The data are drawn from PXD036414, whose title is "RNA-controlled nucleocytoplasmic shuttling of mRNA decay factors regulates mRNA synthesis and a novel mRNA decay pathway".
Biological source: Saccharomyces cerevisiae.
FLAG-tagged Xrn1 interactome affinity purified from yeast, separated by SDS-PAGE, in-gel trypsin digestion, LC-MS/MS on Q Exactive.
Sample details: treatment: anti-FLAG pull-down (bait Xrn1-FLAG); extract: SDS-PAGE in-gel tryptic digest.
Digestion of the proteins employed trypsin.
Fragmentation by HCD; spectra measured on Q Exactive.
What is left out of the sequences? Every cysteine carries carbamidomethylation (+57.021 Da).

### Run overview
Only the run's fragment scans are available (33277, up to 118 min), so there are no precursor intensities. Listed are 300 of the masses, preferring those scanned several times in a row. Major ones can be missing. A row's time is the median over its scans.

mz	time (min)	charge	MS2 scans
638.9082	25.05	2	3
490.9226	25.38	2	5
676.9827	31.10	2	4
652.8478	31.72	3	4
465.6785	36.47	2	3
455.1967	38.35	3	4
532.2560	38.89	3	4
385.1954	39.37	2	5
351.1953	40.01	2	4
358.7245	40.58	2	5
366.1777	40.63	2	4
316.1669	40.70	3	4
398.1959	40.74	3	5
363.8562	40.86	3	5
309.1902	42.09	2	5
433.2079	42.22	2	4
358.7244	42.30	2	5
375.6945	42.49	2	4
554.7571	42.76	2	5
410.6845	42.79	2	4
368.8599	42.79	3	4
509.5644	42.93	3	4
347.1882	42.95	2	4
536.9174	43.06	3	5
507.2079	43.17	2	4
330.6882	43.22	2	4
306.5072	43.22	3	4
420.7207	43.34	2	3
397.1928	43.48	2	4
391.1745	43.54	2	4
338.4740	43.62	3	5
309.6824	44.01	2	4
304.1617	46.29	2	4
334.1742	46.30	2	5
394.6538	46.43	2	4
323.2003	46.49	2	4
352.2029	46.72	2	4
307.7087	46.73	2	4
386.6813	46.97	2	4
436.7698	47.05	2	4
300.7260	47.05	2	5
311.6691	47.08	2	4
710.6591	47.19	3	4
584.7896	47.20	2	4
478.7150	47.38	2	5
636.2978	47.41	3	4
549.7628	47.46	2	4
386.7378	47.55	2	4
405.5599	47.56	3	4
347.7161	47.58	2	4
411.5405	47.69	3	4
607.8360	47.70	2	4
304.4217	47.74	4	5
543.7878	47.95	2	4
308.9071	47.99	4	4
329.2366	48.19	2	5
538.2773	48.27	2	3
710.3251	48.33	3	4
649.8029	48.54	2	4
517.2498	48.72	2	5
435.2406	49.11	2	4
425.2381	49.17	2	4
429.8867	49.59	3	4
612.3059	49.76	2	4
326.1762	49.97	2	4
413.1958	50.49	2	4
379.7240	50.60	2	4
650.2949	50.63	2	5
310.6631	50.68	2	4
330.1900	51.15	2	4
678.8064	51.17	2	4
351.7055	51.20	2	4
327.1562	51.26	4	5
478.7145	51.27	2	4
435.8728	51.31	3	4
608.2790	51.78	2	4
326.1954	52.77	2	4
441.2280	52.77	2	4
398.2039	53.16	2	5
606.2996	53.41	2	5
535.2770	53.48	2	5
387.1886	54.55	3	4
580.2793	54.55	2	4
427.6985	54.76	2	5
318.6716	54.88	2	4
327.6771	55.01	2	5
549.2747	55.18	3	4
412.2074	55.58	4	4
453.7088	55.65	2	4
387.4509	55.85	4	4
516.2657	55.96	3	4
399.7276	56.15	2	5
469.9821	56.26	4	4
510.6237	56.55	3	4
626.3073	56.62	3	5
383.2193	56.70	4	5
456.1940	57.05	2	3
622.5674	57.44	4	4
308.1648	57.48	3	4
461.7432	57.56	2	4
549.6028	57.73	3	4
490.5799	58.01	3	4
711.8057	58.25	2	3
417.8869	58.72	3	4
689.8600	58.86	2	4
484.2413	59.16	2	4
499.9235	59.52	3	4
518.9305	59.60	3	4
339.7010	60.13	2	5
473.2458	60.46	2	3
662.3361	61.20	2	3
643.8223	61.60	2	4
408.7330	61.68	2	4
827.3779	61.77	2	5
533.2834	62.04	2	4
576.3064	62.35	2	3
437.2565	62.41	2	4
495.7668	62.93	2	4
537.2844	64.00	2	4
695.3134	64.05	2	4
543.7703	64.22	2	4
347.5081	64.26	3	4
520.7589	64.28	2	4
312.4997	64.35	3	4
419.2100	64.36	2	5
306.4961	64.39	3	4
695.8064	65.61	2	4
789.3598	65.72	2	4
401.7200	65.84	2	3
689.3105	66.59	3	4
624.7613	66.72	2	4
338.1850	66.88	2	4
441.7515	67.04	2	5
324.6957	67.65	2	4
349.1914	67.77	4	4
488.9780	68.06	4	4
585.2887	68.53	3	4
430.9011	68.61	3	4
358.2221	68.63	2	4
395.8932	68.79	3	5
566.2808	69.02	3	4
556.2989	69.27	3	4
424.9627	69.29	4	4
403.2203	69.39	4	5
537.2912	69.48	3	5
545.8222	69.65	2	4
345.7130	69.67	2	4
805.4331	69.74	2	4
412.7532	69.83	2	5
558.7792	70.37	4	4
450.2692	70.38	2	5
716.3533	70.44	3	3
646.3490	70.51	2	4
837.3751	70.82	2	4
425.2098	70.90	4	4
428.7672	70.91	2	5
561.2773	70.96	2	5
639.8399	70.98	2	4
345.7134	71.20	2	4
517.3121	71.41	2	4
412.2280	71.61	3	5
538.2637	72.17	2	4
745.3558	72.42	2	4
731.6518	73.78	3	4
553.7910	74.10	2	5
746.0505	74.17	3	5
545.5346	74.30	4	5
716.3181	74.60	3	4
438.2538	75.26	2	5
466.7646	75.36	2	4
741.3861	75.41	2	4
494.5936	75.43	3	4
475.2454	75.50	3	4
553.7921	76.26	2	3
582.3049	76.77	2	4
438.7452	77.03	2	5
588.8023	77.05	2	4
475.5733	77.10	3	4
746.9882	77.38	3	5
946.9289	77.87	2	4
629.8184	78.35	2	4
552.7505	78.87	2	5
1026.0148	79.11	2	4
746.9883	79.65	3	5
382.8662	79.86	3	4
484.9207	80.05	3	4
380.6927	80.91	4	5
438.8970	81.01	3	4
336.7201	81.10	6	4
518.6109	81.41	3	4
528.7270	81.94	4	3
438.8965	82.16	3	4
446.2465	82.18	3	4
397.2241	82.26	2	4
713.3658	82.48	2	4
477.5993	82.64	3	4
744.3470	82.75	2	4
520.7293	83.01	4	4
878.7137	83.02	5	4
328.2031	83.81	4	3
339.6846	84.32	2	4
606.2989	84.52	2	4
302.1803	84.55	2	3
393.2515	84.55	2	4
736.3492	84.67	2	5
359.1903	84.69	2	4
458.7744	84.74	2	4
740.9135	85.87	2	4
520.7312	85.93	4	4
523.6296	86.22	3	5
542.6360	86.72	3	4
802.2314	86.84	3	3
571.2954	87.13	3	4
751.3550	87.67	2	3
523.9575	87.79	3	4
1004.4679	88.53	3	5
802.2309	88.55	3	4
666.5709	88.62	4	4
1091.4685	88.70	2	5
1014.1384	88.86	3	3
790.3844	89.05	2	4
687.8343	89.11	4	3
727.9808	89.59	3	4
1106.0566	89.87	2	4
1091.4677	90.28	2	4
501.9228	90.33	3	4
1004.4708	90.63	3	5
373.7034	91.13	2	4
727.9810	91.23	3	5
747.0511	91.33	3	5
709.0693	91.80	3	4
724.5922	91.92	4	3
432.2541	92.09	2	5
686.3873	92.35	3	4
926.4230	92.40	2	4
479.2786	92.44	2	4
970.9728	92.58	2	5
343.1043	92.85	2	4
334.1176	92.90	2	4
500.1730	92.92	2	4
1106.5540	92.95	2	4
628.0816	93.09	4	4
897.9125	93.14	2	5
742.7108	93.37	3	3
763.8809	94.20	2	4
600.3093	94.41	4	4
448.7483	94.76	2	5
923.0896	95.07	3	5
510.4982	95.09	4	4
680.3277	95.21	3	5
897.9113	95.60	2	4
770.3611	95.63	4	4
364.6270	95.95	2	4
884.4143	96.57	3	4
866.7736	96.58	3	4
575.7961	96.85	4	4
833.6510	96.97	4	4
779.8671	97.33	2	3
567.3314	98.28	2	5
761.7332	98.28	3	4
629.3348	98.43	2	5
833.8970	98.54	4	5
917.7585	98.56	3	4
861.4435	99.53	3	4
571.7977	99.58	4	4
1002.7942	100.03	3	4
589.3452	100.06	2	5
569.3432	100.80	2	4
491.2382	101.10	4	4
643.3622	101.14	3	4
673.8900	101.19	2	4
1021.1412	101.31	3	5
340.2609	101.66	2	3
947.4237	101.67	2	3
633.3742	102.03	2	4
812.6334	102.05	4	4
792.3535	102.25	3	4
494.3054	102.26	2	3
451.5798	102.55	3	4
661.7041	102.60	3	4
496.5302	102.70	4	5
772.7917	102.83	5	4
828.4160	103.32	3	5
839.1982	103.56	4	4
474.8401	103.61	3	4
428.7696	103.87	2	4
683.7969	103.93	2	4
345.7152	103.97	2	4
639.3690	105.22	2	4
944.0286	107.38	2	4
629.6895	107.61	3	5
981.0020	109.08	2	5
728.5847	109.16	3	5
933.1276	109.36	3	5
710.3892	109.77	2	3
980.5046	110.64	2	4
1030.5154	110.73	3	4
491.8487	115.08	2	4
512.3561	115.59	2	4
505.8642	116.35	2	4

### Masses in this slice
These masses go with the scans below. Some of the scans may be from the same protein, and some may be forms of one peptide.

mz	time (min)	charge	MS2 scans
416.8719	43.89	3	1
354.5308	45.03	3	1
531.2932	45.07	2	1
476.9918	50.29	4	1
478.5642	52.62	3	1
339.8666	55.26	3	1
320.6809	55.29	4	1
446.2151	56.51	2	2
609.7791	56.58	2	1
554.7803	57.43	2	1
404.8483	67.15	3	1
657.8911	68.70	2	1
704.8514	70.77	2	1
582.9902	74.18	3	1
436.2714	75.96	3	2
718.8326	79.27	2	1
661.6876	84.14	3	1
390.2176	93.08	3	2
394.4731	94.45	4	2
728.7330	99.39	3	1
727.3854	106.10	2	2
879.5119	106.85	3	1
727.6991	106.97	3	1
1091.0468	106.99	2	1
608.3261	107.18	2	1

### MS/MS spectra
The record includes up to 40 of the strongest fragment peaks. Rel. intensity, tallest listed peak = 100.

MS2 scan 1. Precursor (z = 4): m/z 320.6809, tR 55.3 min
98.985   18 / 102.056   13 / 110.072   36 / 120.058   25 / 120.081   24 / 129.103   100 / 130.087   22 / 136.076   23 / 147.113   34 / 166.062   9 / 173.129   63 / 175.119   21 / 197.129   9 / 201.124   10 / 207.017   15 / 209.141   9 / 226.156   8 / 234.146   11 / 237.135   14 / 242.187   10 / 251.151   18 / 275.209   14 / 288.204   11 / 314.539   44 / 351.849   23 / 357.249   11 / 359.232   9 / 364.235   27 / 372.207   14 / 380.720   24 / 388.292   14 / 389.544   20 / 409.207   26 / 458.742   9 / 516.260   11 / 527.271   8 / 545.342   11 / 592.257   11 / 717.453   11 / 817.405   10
Peptide candidates:
- LIHVPKEDNSK | secure
Source protein: ATP-dependent RNA helicase MSS116, mitochondrial (MSS116, P15424)
Assigned peaks: 147.113 (y1), 234.146 (y2), 592.257 (y5), 817.405 (y7), 409.207 (y7^2), 458.742 (y8^2), 527.271 (y9^2), 351.849 (y9^3), 389.544 (y10^3), 364.235 (b3), 129.103 (y1-H2O), 130.087 (y1-NH3), 102.056 (Imm-E), 110.072 (Imm-H)

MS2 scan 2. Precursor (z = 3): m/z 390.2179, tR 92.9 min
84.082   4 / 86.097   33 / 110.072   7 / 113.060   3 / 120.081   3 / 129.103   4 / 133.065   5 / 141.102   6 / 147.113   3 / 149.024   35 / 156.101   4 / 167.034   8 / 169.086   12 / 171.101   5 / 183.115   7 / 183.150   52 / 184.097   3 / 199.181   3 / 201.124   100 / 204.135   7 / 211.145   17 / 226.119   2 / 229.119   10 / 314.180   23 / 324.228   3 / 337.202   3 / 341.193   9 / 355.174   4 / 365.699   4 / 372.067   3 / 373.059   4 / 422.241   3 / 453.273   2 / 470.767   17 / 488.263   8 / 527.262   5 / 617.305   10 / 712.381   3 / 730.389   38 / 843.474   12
Peptide candidates:
- DLPILEFHGK | secure
Source protein: ATP-dependent RNA helicase MSS116, mitochondrial (MSS116, P15424)
Assigned peaks: 147.113 (y1), 204.135 (y2), 341.193 (y3), 171.101 (y3^2), 488.263 (y4), 617.305 (y5), 730.389 (y6), 365.699 (y6^2), 843.474 (y7), 422.241 (y7^2), 470.767 (y8^2), 314.180 (y8^3), 229.119 (b2), 129.103 (y1-H2O), 712.381 (y6-H2O), 201.124 (a2), 183.150 (internal-LP-CO), 211.145 (internal-LP), 324.228 (internal-LPI), 453.273 (internal-PILE), 527.262 (internal-LEFH), 84.082 (Imm-K-NH3), 86.097 (Imm-L/I), 110.072 (Imm-H), 120.081 (Imm-F)

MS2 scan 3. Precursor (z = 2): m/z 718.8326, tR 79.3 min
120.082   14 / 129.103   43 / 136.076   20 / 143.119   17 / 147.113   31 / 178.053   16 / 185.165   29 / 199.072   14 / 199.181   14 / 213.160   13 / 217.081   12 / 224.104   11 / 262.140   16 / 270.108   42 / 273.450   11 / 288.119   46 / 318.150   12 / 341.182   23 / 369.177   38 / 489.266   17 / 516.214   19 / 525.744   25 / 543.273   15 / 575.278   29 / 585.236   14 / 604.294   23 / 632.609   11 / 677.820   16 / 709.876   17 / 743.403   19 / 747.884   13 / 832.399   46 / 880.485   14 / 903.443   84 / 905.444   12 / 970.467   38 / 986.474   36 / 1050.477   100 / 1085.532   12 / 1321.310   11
Peptide candidates:
- ESAVM[Oxidation]ADIDNIDK | secure
Source protein: ATP-dependent RNA helicase HCA4 (HCA4, P20448) (or a close relative)
Assigned peaks: 147.113 (y1), 262.140 (y2), 489.266 (y4), 604.294 (y5), 832.399 (y7), 903.443 (y8), 1050.477 (y9), 525.744 (y9^2), 575.278 (y10^2), 217.081 (b2), 288.119 (b3), 129.103 (y1-H2O), 986.474 (y9-CH4SO), 199.072 (b2-H2O), 270.108 (b3-H2O), 369.177 (b4-H2O), 516.214 (b5-H2O), 318.150 (internal-AVM[Oxidation])

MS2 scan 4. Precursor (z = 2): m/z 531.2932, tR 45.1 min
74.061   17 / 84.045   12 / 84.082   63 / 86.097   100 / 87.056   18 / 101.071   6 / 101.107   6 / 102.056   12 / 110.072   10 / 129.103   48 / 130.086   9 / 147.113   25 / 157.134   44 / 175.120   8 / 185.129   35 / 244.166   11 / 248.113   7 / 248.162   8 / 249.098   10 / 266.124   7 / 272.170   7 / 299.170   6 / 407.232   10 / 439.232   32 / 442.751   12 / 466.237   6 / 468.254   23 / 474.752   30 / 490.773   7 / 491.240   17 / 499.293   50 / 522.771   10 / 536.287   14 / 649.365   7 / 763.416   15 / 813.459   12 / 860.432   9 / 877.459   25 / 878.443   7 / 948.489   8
Peptide candidates:
- LANNIM[Oxidation]NKK | secure
Source protein: ATP-dependent RNA helicase MSS116, mitochondrial (MSS116, P15424)
Assigned peaks: 147.113 (y1), 536.287 (y4), 649.365 (y5), 763.416 (y6), 877.459 (y7), 439.232 (y7^2), 948.489 (y8), 474.752 (y8^2), 185.129 (b2), 299.170 (b3), 129.103 (y1-H2O), 130.086 (y1-NH3), 813.459 (y7-CH4SO), 860.432 (y7-NH3), 407.232 (y7-CH4SO^2), 442.751 (y8-CH4SO^2), 466.237 (y8-NH3^2), 157.134 (a2), 499.293 (p-CH4SO^2), 84.082 (Imm-K-NH3), 86.097 (Imm-L/I), 87.056 (Imm-N), 101.107 (Imm-K)

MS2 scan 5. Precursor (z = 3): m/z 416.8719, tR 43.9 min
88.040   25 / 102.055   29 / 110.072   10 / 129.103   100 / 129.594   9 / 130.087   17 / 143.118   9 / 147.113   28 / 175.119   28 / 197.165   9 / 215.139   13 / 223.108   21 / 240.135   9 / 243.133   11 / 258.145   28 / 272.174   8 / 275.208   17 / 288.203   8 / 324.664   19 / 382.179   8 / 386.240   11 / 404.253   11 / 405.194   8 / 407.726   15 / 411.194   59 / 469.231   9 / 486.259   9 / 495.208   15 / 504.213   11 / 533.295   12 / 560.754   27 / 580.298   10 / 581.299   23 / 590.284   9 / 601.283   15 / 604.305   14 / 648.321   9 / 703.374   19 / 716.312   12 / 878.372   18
Peptide candidates:
- KLEDDDEEKK | secure
Source protein: Nucleolar protein 56 (NOP56, Q12460)
Assigned peaks: 147.113 (y1), 275.208 (y2), 404.253 (y3), 533.295 (y4), 648.321 (y5), 324.664 (y5^2), 382.179 (y6^2), 878.372 (y7), 504.213 (y8^2), 560.754 (y9^2), 486.259 (b4), 601.283 (b5), 716.312 (b6), 129.103 (y1-H2O), 130.087 (y1-NH3), 129.594 (y2-NH3^2), 386.240 (y3-H2O), 258.145 (y4-H2O^2), 495.208 (y8-H2O^2), 469.231 (b4-NH3), 411.194 (p-NH3^3), 215.139 (internal-LE-CO), 243.133 (internal-LE), 88.040 (Imm-D), 102.055 (Imm-E)

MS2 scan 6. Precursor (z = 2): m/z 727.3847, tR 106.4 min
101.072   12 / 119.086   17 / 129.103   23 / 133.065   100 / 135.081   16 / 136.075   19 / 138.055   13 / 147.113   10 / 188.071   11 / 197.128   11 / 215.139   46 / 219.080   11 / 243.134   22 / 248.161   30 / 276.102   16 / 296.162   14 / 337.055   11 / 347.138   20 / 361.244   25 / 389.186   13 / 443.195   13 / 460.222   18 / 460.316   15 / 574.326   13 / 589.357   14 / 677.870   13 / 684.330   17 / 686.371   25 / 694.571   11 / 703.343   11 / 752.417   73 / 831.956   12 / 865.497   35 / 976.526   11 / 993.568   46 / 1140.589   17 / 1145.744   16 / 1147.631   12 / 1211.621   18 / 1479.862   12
Peptide candidates:
- ELAM[Oxidation]QIYEVLTK | secure
Source protein: ATP-dependent RNA helicase HCA4 (HCA4, P20448) (or a close relative)
Assigned peaks: 147.113 (y1), 248.161 (y2), 361.244 (y3), 460.316 (y4), 589.357 (y5), 752.417 (y6), 865.497 (y7), 993.568 (y8), 1140.589 (y9), 1211.621 (y10), 243.134 (b2), 129.103 (y1-H2O), 976.526 (y8-NH3), 1147.631 (y10-CH4SO), 296.162 (b3-H2O), 443.195 (b4-H2O), 684.330 (b6-H2O), 215.139 (a2), 219.080 (internal-AM[Oxidation]), 276.102 (internal-M[Oxidation]Q), 347.138 (internal-AM[Oxidation]Q), 389.186 (internal-M[Oxidation]QI), 460.222 (internal-LAM[Oxidation]Q), 101.072 (Imm-Q), 136.075 (Imm-Y)

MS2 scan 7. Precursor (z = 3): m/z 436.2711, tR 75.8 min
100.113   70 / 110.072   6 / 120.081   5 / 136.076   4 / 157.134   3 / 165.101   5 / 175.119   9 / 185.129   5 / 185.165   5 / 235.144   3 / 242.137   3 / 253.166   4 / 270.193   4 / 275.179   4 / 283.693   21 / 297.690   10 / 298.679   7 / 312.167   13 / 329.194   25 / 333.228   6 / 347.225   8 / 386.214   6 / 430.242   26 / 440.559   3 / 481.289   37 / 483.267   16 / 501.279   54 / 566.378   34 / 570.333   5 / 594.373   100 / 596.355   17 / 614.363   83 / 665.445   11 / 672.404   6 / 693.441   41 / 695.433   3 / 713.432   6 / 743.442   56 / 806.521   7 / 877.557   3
Peptide candidates:
- LRPNIVIATPGR | secure
Source protein: ATP-dependent RNA helicase MSS116, mitochondrial (MSS116, P15424)
Assigned peaks: 175.119 (y1), 329.194 (y3), 165.101 (y3^2), 430.242 (y4), 501.279 (y5), 614.363 (y6), 713.432 (y7), 270.193 (b2), 481.289 (b4), 594.373 (b5), 297.690 (b5^2), 693.441 (b6), 347.225 (b6^2), 806.521 (b7), 877.557 (b8), 312.167 (y3-NH3), 483.267 (y5-H2O), 242.137 (y5-H2O^2), 596.355 (y6-H2O), 298.679 (y6-H2O^2), 253.166 (b2-NH3), 566.378 (a5), 665.445 (a6), 157.134 (internal-IA-CO), 185.129 (internal-IA)

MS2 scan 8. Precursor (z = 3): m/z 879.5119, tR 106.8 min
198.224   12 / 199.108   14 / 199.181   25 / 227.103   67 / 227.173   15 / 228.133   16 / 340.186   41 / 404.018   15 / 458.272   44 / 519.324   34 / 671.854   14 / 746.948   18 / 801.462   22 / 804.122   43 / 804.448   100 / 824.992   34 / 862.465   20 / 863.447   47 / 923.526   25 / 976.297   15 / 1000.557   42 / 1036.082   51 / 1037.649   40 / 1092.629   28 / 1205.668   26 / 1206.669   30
Peptide candidates:
- ILPEIASTYGVLLNDPQLKIPVSR | probable
Source protein: ATP-dependent RNA helicase MSS116, mitochondrial (MSS116, P15424)
Assigned peaks: 458.272 (y4), 1037.649 (y9), 519.324 (y9^2), 746.948 (y13^2), 824.992 (y15^2), 1000.557 (y18^2), 1036.082 (y19^2), 1092.629 (y20^2), 1205.668 (y22^2), 804.122 (y22^3), 227.173 (b2), 199.181 (a2), 199.108 (internal-PE-CO), 227.103 (internal-PE), 228.133 (internal-LN), 340.186 (internal-LPE)

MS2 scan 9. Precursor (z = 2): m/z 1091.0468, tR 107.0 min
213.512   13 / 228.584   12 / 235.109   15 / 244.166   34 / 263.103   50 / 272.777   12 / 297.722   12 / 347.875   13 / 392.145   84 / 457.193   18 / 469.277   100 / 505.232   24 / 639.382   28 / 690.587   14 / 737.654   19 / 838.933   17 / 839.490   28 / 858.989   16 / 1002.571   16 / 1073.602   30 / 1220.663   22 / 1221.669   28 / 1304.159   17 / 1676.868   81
Peptide candidates:
- FDELPTEEFAYSLGLPGAPK | secure
Source protein: ATP-dependent RNA helicase HCA4 (HCA4, P20448) (or a close relative)
Assigned peaks: 244.166 (y2), 469.277 (y5), 639.382 (y7), 839.490 (y9), 1002.571 (y10), 1073.602 (y11), 1220.663 (y12), 1676.868 (y16), 838.933 (y16^2), 263.103 (b2), 392.145 (b3), 505.232 (b4), 235.109 (a2), 457.193 (internal-PTEE), 1221.669 (y12+i)

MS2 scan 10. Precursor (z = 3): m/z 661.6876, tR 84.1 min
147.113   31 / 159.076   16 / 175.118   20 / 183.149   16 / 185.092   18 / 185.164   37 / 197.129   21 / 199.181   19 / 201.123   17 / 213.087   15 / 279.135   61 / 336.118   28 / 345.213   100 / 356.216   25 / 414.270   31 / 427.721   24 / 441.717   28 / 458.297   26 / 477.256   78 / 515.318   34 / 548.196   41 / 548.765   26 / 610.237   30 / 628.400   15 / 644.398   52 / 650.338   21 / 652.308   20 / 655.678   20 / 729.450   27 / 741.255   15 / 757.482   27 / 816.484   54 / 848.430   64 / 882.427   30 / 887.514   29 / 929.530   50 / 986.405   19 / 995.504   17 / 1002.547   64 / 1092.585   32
Peptide candidates:
- [Gln->pyro-Glu]-QDKREELVDASTLTGPIK | secure
Source protein: Protein SDA1 (SDA1, P53313)
Assigned peaks: 147.113 (y1), 414.270 (y4), 515.318 (y5), 628.400 (y6), 729.450 (y7), 816.484 (y8), 887.514 (y9), 1002.547 (y10), 882.427 (b7), 441.717 (b7^2), 548.765 (b9^2), 655.678 (p-H2O^3)

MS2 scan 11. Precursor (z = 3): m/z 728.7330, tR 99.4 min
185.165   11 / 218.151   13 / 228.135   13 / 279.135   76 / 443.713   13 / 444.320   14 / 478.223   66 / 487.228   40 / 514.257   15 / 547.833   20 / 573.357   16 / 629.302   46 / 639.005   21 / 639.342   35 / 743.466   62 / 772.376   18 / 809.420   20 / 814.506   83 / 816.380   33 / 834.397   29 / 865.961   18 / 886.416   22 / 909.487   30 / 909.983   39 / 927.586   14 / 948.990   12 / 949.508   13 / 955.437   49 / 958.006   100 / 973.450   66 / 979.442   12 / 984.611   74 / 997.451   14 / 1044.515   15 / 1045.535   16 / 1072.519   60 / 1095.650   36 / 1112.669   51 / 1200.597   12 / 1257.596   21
Peptide candidates:
- RPQFGADNSVQGIAGIELLAK | secure
Source protein: Protein SDA1 (SDA1, P53313)
Assigned peaks: 218.151 (y2), 444.320 (y4), 573.357 (y5), 743.466 (y7), 814.506 (y8), 927.586 (y9), 984.611 (y10), 1112.669 (y11), 772.376 (b7), 886.416 (b8), 443.713 (b8^2), 973.450 (b9), 487.228 (b9^2), 1072.519 (b10), 1257.596 (b12), 629.302 (b12^2), 1095.650 (y11-NH3), 547.833 (y11-H2O^2), 639.342 (b6-H2O), 955.437 (b9-H2O), 478.223 (b9-H2O^2), 228.135 (internal-VQ)

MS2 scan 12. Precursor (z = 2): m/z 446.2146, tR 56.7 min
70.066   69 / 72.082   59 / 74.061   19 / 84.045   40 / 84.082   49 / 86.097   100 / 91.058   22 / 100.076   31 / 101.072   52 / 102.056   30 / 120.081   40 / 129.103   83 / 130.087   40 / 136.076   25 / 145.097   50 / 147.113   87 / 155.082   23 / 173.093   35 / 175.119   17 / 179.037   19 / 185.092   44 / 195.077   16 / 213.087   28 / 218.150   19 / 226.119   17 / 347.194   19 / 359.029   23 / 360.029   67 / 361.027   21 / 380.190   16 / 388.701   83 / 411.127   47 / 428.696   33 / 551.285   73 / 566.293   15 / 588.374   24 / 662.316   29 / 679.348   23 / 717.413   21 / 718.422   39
Peptide candidates:
- DPQGFAEK | secure
Source protein: Protein SDA1 (SDA1, P53313)
Assigned peaks: 147.113 (y1), 347.194 (y3), 551.285 (y5), 679.348 (y6), 388.701 (y7^2), 213.087 (b2), 129.103 (y1-H2O), 130.087 (y1-NH3), 662.316 (y6-NH3), 380.190 (y7-NH3^2), 195.077 (b2-H2O), 185.092 (a2), 70.066 (Imm-P), 84.045 (Imm-E-H2O), 84.082 (Imm-K-NH3), 101.072 (Imm-Q), 102.056 (Imm-E), 120.081 (Imm-F)

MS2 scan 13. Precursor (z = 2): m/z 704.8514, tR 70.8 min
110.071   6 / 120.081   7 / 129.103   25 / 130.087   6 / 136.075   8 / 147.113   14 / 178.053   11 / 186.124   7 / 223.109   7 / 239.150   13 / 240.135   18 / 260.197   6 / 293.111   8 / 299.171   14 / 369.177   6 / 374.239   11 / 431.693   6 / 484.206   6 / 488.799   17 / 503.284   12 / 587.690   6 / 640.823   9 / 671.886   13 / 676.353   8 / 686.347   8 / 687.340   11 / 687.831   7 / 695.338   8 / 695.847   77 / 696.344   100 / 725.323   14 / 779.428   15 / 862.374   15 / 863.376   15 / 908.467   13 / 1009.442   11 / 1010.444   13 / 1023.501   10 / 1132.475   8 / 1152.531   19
Peptide candidates:
- QKEDEYIENLK | secure
Source protein: ATP-dependent RNA helicase HCA4 (HCA4, P20448) (or a close relative)
Assigned peaks: 147.113 (y1), 260.197 (y2), 374.239 (y3), 503.284 (y4), 779.428 (y6), 908.467 (y7), 1023.501 (y8), 1152.531 (y9), 640.823 (y10^2), 129.103 (y1-H2O), 130.087 (y1-NH3), 239.150 (b2-H2O), 240.135 (b2-NH3), 369.177 (b3-NH3), 484.206 (b4-NH3), 1132.475 (b9-NH3), 695.847 (p-H2O^2), 696.344 (p-NH3^2), 293.111 (internal-EY), 136.075 (Imm-Y)

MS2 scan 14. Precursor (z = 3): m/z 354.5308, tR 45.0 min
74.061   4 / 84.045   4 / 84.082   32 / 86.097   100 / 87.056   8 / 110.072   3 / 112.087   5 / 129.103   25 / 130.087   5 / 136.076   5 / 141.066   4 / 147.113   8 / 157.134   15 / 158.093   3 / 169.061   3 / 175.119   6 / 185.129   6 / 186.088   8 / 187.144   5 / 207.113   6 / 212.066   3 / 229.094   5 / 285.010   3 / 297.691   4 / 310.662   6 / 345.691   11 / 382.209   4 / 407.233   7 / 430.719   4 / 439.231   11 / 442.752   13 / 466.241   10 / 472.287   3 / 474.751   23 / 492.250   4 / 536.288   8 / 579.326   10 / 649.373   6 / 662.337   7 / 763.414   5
Same neutral mass as scan 4, at another charge and at about the same time. Recurring here: scan 4's b2, y1, y4, y5, y6, y7^2 and y8^2.
Peptide candidates:
- LANNIM[Oxidation]NKK | secure
Source protein: ATP-dependent RNA helicase MSS116, mitochondrial (MSS116, P15424)
Assigned peaks: 147.113 (y1), 74.061 (y1^2), 536.288 (y4), 649.373 (y5), 763.414 (y6), 382.209 (y6^2), 439.231 (y7^2), 474.751 (y8^2), 185.129 (b2), 129.103 (y1-H2O), 130.087 (y1-NH3), 472.287 (y4-CH4SO), 407.233 (y7-CH4SO^2), 430.719 (y7-NH3^2), 442.752 (y8-CH4SO^2), 466.241 (y8-NH3^2), 157.134 (a2), 158.093 (internal-AN-CO), 186.088 (internal-AN), 229.094 (internal-NN), 84.082 (Imm-K-NH3), 86.097 (Imm-L/I), 87.056 (Imm-N)

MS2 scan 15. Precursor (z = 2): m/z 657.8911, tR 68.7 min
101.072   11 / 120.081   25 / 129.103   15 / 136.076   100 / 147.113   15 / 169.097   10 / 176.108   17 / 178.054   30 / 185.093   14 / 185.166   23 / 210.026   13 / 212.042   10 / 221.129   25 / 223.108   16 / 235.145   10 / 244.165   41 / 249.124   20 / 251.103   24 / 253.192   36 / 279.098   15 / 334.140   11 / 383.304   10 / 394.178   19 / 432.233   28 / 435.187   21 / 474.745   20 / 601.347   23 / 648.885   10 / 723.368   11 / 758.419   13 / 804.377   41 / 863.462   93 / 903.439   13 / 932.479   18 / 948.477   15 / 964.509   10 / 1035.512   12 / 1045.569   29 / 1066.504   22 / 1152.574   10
Peptide candidates: no reliable match

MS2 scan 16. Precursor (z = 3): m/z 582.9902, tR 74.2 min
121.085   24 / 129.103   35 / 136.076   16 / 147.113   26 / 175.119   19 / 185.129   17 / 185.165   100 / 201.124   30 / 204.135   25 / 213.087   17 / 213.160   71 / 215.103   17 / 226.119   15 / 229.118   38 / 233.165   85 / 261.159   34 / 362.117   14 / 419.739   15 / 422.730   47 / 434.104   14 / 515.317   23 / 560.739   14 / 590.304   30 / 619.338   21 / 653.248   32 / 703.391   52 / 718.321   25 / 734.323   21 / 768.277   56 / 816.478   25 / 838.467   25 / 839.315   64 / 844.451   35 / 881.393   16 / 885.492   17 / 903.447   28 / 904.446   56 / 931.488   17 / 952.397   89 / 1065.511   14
Peptide candidates:
- GAHPGAVLLSPQSSAINK | probable
Source protein: RNA-binding protein VTS1 (VTS1, Q08831)
Assigned peaks: 147.113 (y1), 261.159 (y2), 619.338 (y6), 844.451 (y8), 422.730 (y8^2), 931.488 (y9), 590.304 (b7), 703.391 (b8), 816.478 (b9), 129.103 (y1-H2O), 885.492 (b10-H2O), 226.119 (internal-PGA)

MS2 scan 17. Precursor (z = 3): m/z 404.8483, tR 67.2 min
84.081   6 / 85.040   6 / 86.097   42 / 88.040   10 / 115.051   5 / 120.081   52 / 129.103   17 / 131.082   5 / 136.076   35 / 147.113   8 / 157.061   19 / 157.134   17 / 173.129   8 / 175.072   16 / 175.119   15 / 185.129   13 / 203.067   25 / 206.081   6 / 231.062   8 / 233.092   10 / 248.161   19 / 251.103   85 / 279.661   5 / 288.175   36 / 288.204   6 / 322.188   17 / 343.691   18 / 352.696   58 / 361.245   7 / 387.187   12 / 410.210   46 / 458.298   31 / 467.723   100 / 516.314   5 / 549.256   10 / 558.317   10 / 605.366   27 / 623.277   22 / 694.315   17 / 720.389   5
Peptide candidates:
- DYDDEPFRR | secure
Source protein: ATP-dependent RNA helicase MSS116, mitochondrial (MSS116, P15424)
Assigned peaks: 175.119 (y1), 288.175 (y4^2), 352.696 (y5^2), 410.210 (y6^2), 467.723 (y7^2), 549.256 (y8^2), 558.317 (y4-NH3), 279.661 (y4-NH3^2), 343.691 (y5-H2O^2), 88.040 (a1), 251.103 (a2), 231.062 (internal-DD), 120.081 (Imm-F), 136.076 (Imm-Y)
Probably co-isolated: SDFPITK (2+, m/z 404.22): 147.113 (y1), 203.067 (b2), 248.161 (y2), 361.245 (y3), 458.298 (y4), 605.366 (y5), 720.389 (y6)

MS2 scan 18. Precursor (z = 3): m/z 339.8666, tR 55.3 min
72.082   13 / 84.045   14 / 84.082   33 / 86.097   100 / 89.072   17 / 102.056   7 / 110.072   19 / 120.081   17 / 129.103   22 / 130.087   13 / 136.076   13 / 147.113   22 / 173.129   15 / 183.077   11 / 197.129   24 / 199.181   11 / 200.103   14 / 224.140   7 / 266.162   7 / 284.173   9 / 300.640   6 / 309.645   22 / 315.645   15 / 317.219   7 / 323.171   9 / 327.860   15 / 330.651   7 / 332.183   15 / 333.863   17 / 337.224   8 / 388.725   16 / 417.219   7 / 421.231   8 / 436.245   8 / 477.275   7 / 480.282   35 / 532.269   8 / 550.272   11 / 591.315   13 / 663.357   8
Peptide candidates:
- QLLLEHHK | secure
Source protein: Protein SDA1 (SDA1, P53313)
Assigned peaks: 147.113 (y1), 284.173 (y2), 421.231 (y3), 550.272 (y4), 663.357 (y5), 332.183 (y5^2), 388.725 (y6^2), 436.245 (b7^2), 129.103 (y1-H2O), 130.087 (y1-NH3), 266.162 (y2-H2O), 224.140 (b2-H2O), 337.224 (b3-H2O), 333.863 (p-H2O^3), 84.045 (Imm-E-H2O), 84.082 (Imm-K-NH3), 86.097 (Imm-L/I), 102.056 (Imm-E), 110.072 (Imm-H)

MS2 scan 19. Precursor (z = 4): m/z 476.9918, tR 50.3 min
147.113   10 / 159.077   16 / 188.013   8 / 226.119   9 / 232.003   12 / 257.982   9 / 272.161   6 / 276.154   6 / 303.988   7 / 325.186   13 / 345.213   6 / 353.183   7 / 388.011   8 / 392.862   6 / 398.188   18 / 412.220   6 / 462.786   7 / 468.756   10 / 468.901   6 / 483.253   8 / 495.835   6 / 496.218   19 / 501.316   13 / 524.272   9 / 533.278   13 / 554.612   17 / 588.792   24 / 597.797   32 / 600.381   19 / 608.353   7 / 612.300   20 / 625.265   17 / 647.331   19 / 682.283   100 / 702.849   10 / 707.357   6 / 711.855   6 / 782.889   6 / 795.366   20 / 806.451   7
Peptide candidates:
- DKPAAEVEETKEKESSK | secure
Source protein: Nucleolar protein 56 (NOP56, Q12460)
Assigned peaks: 147.113 (y1), 707.357 (y6), 468.756 (y8^2), 533.278 (y9^2), 597.797 (y10^2), 647.331 (y11^2), 711.855 (y12^2), 782.889 (y14^2), 554.612 (y15^3), 412.220 (b4), 483.253 (b5), 612.300 (b6), 524.272 (y9-H2O^2), 588.792 (y10-H2O^2), 702.849 (y12-H2O^2), 226.119 (b2-H2O)

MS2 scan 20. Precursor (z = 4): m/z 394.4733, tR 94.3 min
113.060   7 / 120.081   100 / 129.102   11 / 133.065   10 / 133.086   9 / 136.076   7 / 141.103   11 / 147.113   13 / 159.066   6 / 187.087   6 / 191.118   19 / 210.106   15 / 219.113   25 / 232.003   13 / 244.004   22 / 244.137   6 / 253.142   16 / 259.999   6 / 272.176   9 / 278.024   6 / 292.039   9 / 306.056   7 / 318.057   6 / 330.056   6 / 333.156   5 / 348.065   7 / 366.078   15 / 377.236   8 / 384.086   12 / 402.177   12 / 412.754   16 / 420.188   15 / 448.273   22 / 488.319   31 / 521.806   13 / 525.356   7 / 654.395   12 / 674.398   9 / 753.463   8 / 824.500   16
Peptide candidates:
- FANSIFAAVEHIKK | secure
Source protein: ATP-dependent RNA helicase MSS116, mitochondrial (MSS116, P15424)
Assigned peaks: 147.113 (y1), 525.356 (y4), 654.395 (y5), 753.463 (y6), 377.236 (y6^2), 824.500 (y7), 412.754 (y7^2), 448.273 (y8^2), 521.806 (y9^2), 219.113 (b2), 333.156 (b3), 420.188 (b4), 129.102 (y1-H2O), 402.177 (b4-H2O), 191.118 (a2), 120.081 (Imm-F)

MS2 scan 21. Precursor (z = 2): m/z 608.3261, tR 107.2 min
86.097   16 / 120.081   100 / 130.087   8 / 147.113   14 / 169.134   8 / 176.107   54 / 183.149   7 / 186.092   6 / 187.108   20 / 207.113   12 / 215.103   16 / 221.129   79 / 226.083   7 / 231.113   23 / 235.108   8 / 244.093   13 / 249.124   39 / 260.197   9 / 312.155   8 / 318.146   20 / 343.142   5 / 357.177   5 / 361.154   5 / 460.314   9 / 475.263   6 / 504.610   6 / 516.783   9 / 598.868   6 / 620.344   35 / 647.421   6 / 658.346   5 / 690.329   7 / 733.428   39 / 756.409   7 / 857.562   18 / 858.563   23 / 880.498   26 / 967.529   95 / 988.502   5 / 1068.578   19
Peptide candidates:
- FTSFLCSILK | secure
Source protein: ATP-dependent RNA helicase MSS116, mitochondrial (MSS116, P15424)
Assigned peaks: 147.113 (y1), 260.197 (y2), 460.314 (y4), 620.344 (y5), 733.428 (y6), 880.498 (y7), 967.529 (y8), 1068.578 (y9), 249.124 (b2), 130.087 (y1-NH3), 475.263 (y8-H2O^2), 231.113 (b2-H2O), 318.146 (b3-H2O), 221.129 (a2), 207.113 (internal-SF-CO), 235.108 (internal-SF), 343.142 (internal-LCS-H2O), 361.154 (internal-LCS), 86.097 (Imm-L/I), 120.081 (Imm-F)

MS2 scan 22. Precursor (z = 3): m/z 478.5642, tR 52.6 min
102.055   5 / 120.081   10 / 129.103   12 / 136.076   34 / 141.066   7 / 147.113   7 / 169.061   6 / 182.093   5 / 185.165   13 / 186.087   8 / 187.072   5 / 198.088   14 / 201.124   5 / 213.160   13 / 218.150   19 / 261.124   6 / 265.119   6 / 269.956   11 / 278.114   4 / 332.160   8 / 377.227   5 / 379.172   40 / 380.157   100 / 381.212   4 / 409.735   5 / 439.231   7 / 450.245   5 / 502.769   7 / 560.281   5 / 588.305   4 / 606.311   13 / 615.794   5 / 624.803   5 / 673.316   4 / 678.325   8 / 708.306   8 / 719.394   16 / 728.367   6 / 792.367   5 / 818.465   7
Peptide candidates:
- ANEDGEVIEDKSK | secure
Source protein: ATP-dependent RNA helicase HCA4 (HCA4, P20448) (or a close relative)
Assigned peaks: 147.113 (y1), 606.311 (y5), 719.394 (y6), 818.465 (y7), 409.735 (y7^2), 502.769 (y9^2), 560.281 (y10^2), 624.803 (y11^2), 186.087 (b2), 129.103 (y1-H2O), 588.305 (y5-H2O), 615.794 (y11-H2O^2), 673.316 (y12-NH3^2), 169.061 (b2-NH3), 102.055 (Imm-E)

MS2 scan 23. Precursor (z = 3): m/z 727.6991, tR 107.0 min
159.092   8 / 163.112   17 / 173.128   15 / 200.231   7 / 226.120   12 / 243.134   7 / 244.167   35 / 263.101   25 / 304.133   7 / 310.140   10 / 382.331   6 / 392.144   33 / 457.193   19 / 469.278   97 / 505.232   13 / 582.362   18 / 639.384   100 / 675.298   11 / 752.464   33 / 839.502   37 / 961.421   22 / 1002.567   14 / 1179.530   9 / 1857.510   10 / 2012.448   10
The same neutral mass as scan 9, at another charge and at about the same time. The peaks in common include that scan's b2, b3, b4, y2, y5, y7, y9 and y10.
Peptide candidates:
- FDELPTEEFAYSLGLPGAPK | secure
Source protein: ATP-dependent RNA helicase HCA4 (HCA4, P20448) (or a close relative)
Assigned peaks: 244.167 (y2), 469.278 (y5), 582.362 (y6), 639.384 (y7), 752.464 (y8), 839.502 (y9), 1002.567 (y10), 263.101 (b2), 392.144 (b3), 505.232 (b4), 961.421 (b8), 1179.530 (b10), 226.120 (internal-PGA), 243.134 (internal-EL), 457.193 (internal-PTEE), 675.298 (internal-PTEEFA)

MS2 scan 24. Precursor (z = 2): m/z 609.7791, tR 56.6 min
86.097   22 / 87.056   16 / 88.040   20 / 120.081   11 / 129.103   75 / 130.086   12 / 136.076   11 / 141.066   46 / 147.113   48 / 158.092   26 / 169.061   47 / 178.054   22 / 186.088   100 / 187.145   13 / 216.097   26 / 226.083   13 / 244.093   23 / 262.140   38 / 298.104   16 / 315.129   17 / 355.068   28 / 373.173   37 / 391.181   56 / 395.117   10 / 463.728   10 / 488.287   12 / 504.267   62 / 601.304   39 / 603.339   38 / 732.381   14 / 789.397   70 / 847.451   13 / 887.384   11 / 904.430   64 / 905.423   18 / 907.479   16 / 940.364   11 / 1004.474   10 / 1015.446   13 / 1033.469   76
Relative to scan 22, this peptide measures about 215.13 Da lighter. The peaks in common include that scan's b2 and y1. Moved by the same mass: scan 22's y5 to 391.181 (y3 here), y6 to 504.267 (y4 here), y7 to 603.339 (y5 here).
Peptide candidates:
- ANEDGEVIEDK | secure
Source protein: ATP-dependent RNA helicase HCA4 (HCA4, P20448) (or a close relative)
Assigned peaks: 147.113 (y1), 262.140 (y2), 391.181 (y3), 504.267 (y4), 603.339 (y5), 732.381 (y6), 789.397 (y7), 904.430 (y8), 1033.469 (y9), 186.088 (b2), 315.129 (b3), 129.103 (y1-H2O), 130.086 (y1-NH3), 373.173 (y3-H2O), 169.061 (b2-NH3), 298.104 (b3-NH3), 158.092 (a2), 216.097 (internal-NE-CO), 226.083 (internal-NE-H2O), 244.093 (internal-NE), 86.097 (Imm-L/I), 87.056 (Imm-N), 88.040 (Imm-D)

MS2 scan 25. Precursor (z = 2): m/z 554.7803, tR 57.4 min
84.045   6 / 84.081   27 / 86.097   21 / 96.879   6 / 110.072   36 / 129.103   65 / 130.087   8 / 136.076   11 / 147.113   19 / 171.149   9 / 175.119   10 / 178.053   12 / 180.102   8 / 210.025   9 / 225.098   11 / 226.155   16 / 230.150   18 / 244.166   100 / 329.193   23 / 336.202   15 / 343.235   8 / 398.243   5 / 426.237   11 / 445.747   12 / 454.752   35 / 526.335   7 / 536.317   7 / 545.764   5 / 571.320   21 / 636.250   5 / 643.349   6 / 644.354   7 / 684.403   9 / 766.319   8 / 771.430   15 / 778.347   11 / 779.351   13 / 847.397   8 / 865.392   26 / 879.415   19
Peptide candidates:
- TKIDEYDPK | secure
Source protein: ATP-dependent RNA helicase HCA4 (HCA4, P20448) (or a close relative)
Assigned peaks: 147.113 (y1), 244.166 (y2), 766.319 (y6), 879.415 (y7), 230.150 (b2), 343.235 (b3), 865.392 (b7), 129.103 (y1-H2O), 130.087 (y1-NH3), 226.155 (y2-H2O), 84.045 (Imm-E-H2O), 84.081 (Imm-K-NH3), 86.097 (Imm-L/I), 136.076 (Imm-Y)

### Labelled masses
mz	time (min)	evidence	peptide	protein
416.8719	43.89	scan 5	KLEDDDEEKK	NOP56
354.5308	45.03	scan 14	LANNIM[Oxidation]NKK	MSS116
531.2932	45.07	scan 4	LANNIM[Oxidation]NKK	MSS116
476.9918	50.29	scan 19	DKPAAEVEETKEKESSK	NOP56
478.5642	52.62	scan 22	ANEDGEVIEDKSK	HCA4 (or a close relative)
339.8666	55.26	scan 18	QLLLEHHK	SDA1
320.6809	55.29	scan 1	LIHVPKEDNSK	MSS116
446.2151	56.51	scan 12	DPQGFAEK	SDA1
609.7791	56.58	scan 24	ANEDGEVIEDK	HCA4 (or a close relative)
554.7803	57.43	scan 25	TKIDEYDPK	HCA4 (or a close relative)
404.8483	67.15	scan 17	DYDDEPFRR	MSS116
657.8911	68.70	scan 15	unknown	-
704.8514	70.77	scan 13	QKEDEYIENLK	HCA4 (or a close relative)
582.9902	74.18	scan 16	GAHPGAVLLSPQSSAINK	VTS1
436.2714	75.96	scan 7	LRPNIVIATPGR	MSS116
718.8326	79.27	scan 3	ESAVM[Oxidation]ADIDNIDK	HCA4 (or a close relative)
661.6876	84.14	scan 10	[Gln->pyro-Glu]-QDKREELVDASTLTGPIK	SDA1
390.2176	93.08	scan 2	DLPILEFHGK	MSS116
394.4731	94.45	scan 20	FANSIFAAVEHIKK	MSS116
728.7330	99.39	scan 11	RPQFGADNSVQGIAGIELLAK	SDA1
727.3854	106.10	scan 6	ELAM[Oxidation]QIYEVLTK	HCA4 (or a close relative)
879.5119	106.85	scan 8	ILPEIASTYGVLLNDPQLKIPVSR	MSS116
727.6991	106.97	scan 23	FDELPTEEFAYSLGLPGAPK	HCA4 (or a close relative)
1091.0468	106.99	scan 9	FDELPTEEFAYSLGLPGAPK	HCA4 (or a close relative)
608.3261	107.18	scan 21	FTSFLCSILK	MSS116

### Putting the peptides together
- Scans 1, 2, 4, 7, 8, 14, 17, 20 and 21: 8 peptides of ATP-dependent RNA helicase MSS116, mitochondrial (MSS116, P15424). These scans cover residues 90-100, 234-245, 315-323, 352-365, 385-394, 400-409, 551-574 and 631-639 of its 664 residues.
- Scans 3, 6, 9, 13, 22, 23, 24 and 25: 7 peptides of ATP-dependent RNA helicase HCA4 (HCA4, P20448). These scans cover residues 17-36, 124-135, 469-488, 516-528 and 649-661 of its 770 residues. Each could also come from a close relative.
- Scans 5 and 19: 2 peptides of Nucleolar protein 56 (NOP56, Q12460). These scans cover residues 438-454 and 457-466 of its 504 residues.
- Scans 10, 11, 12 and 18: 4 peptides of Protein SDA1 (SDA1, P53313). These scans cover residues 114-121, 338-345, 522-542 and 668-685 of its 767 residues.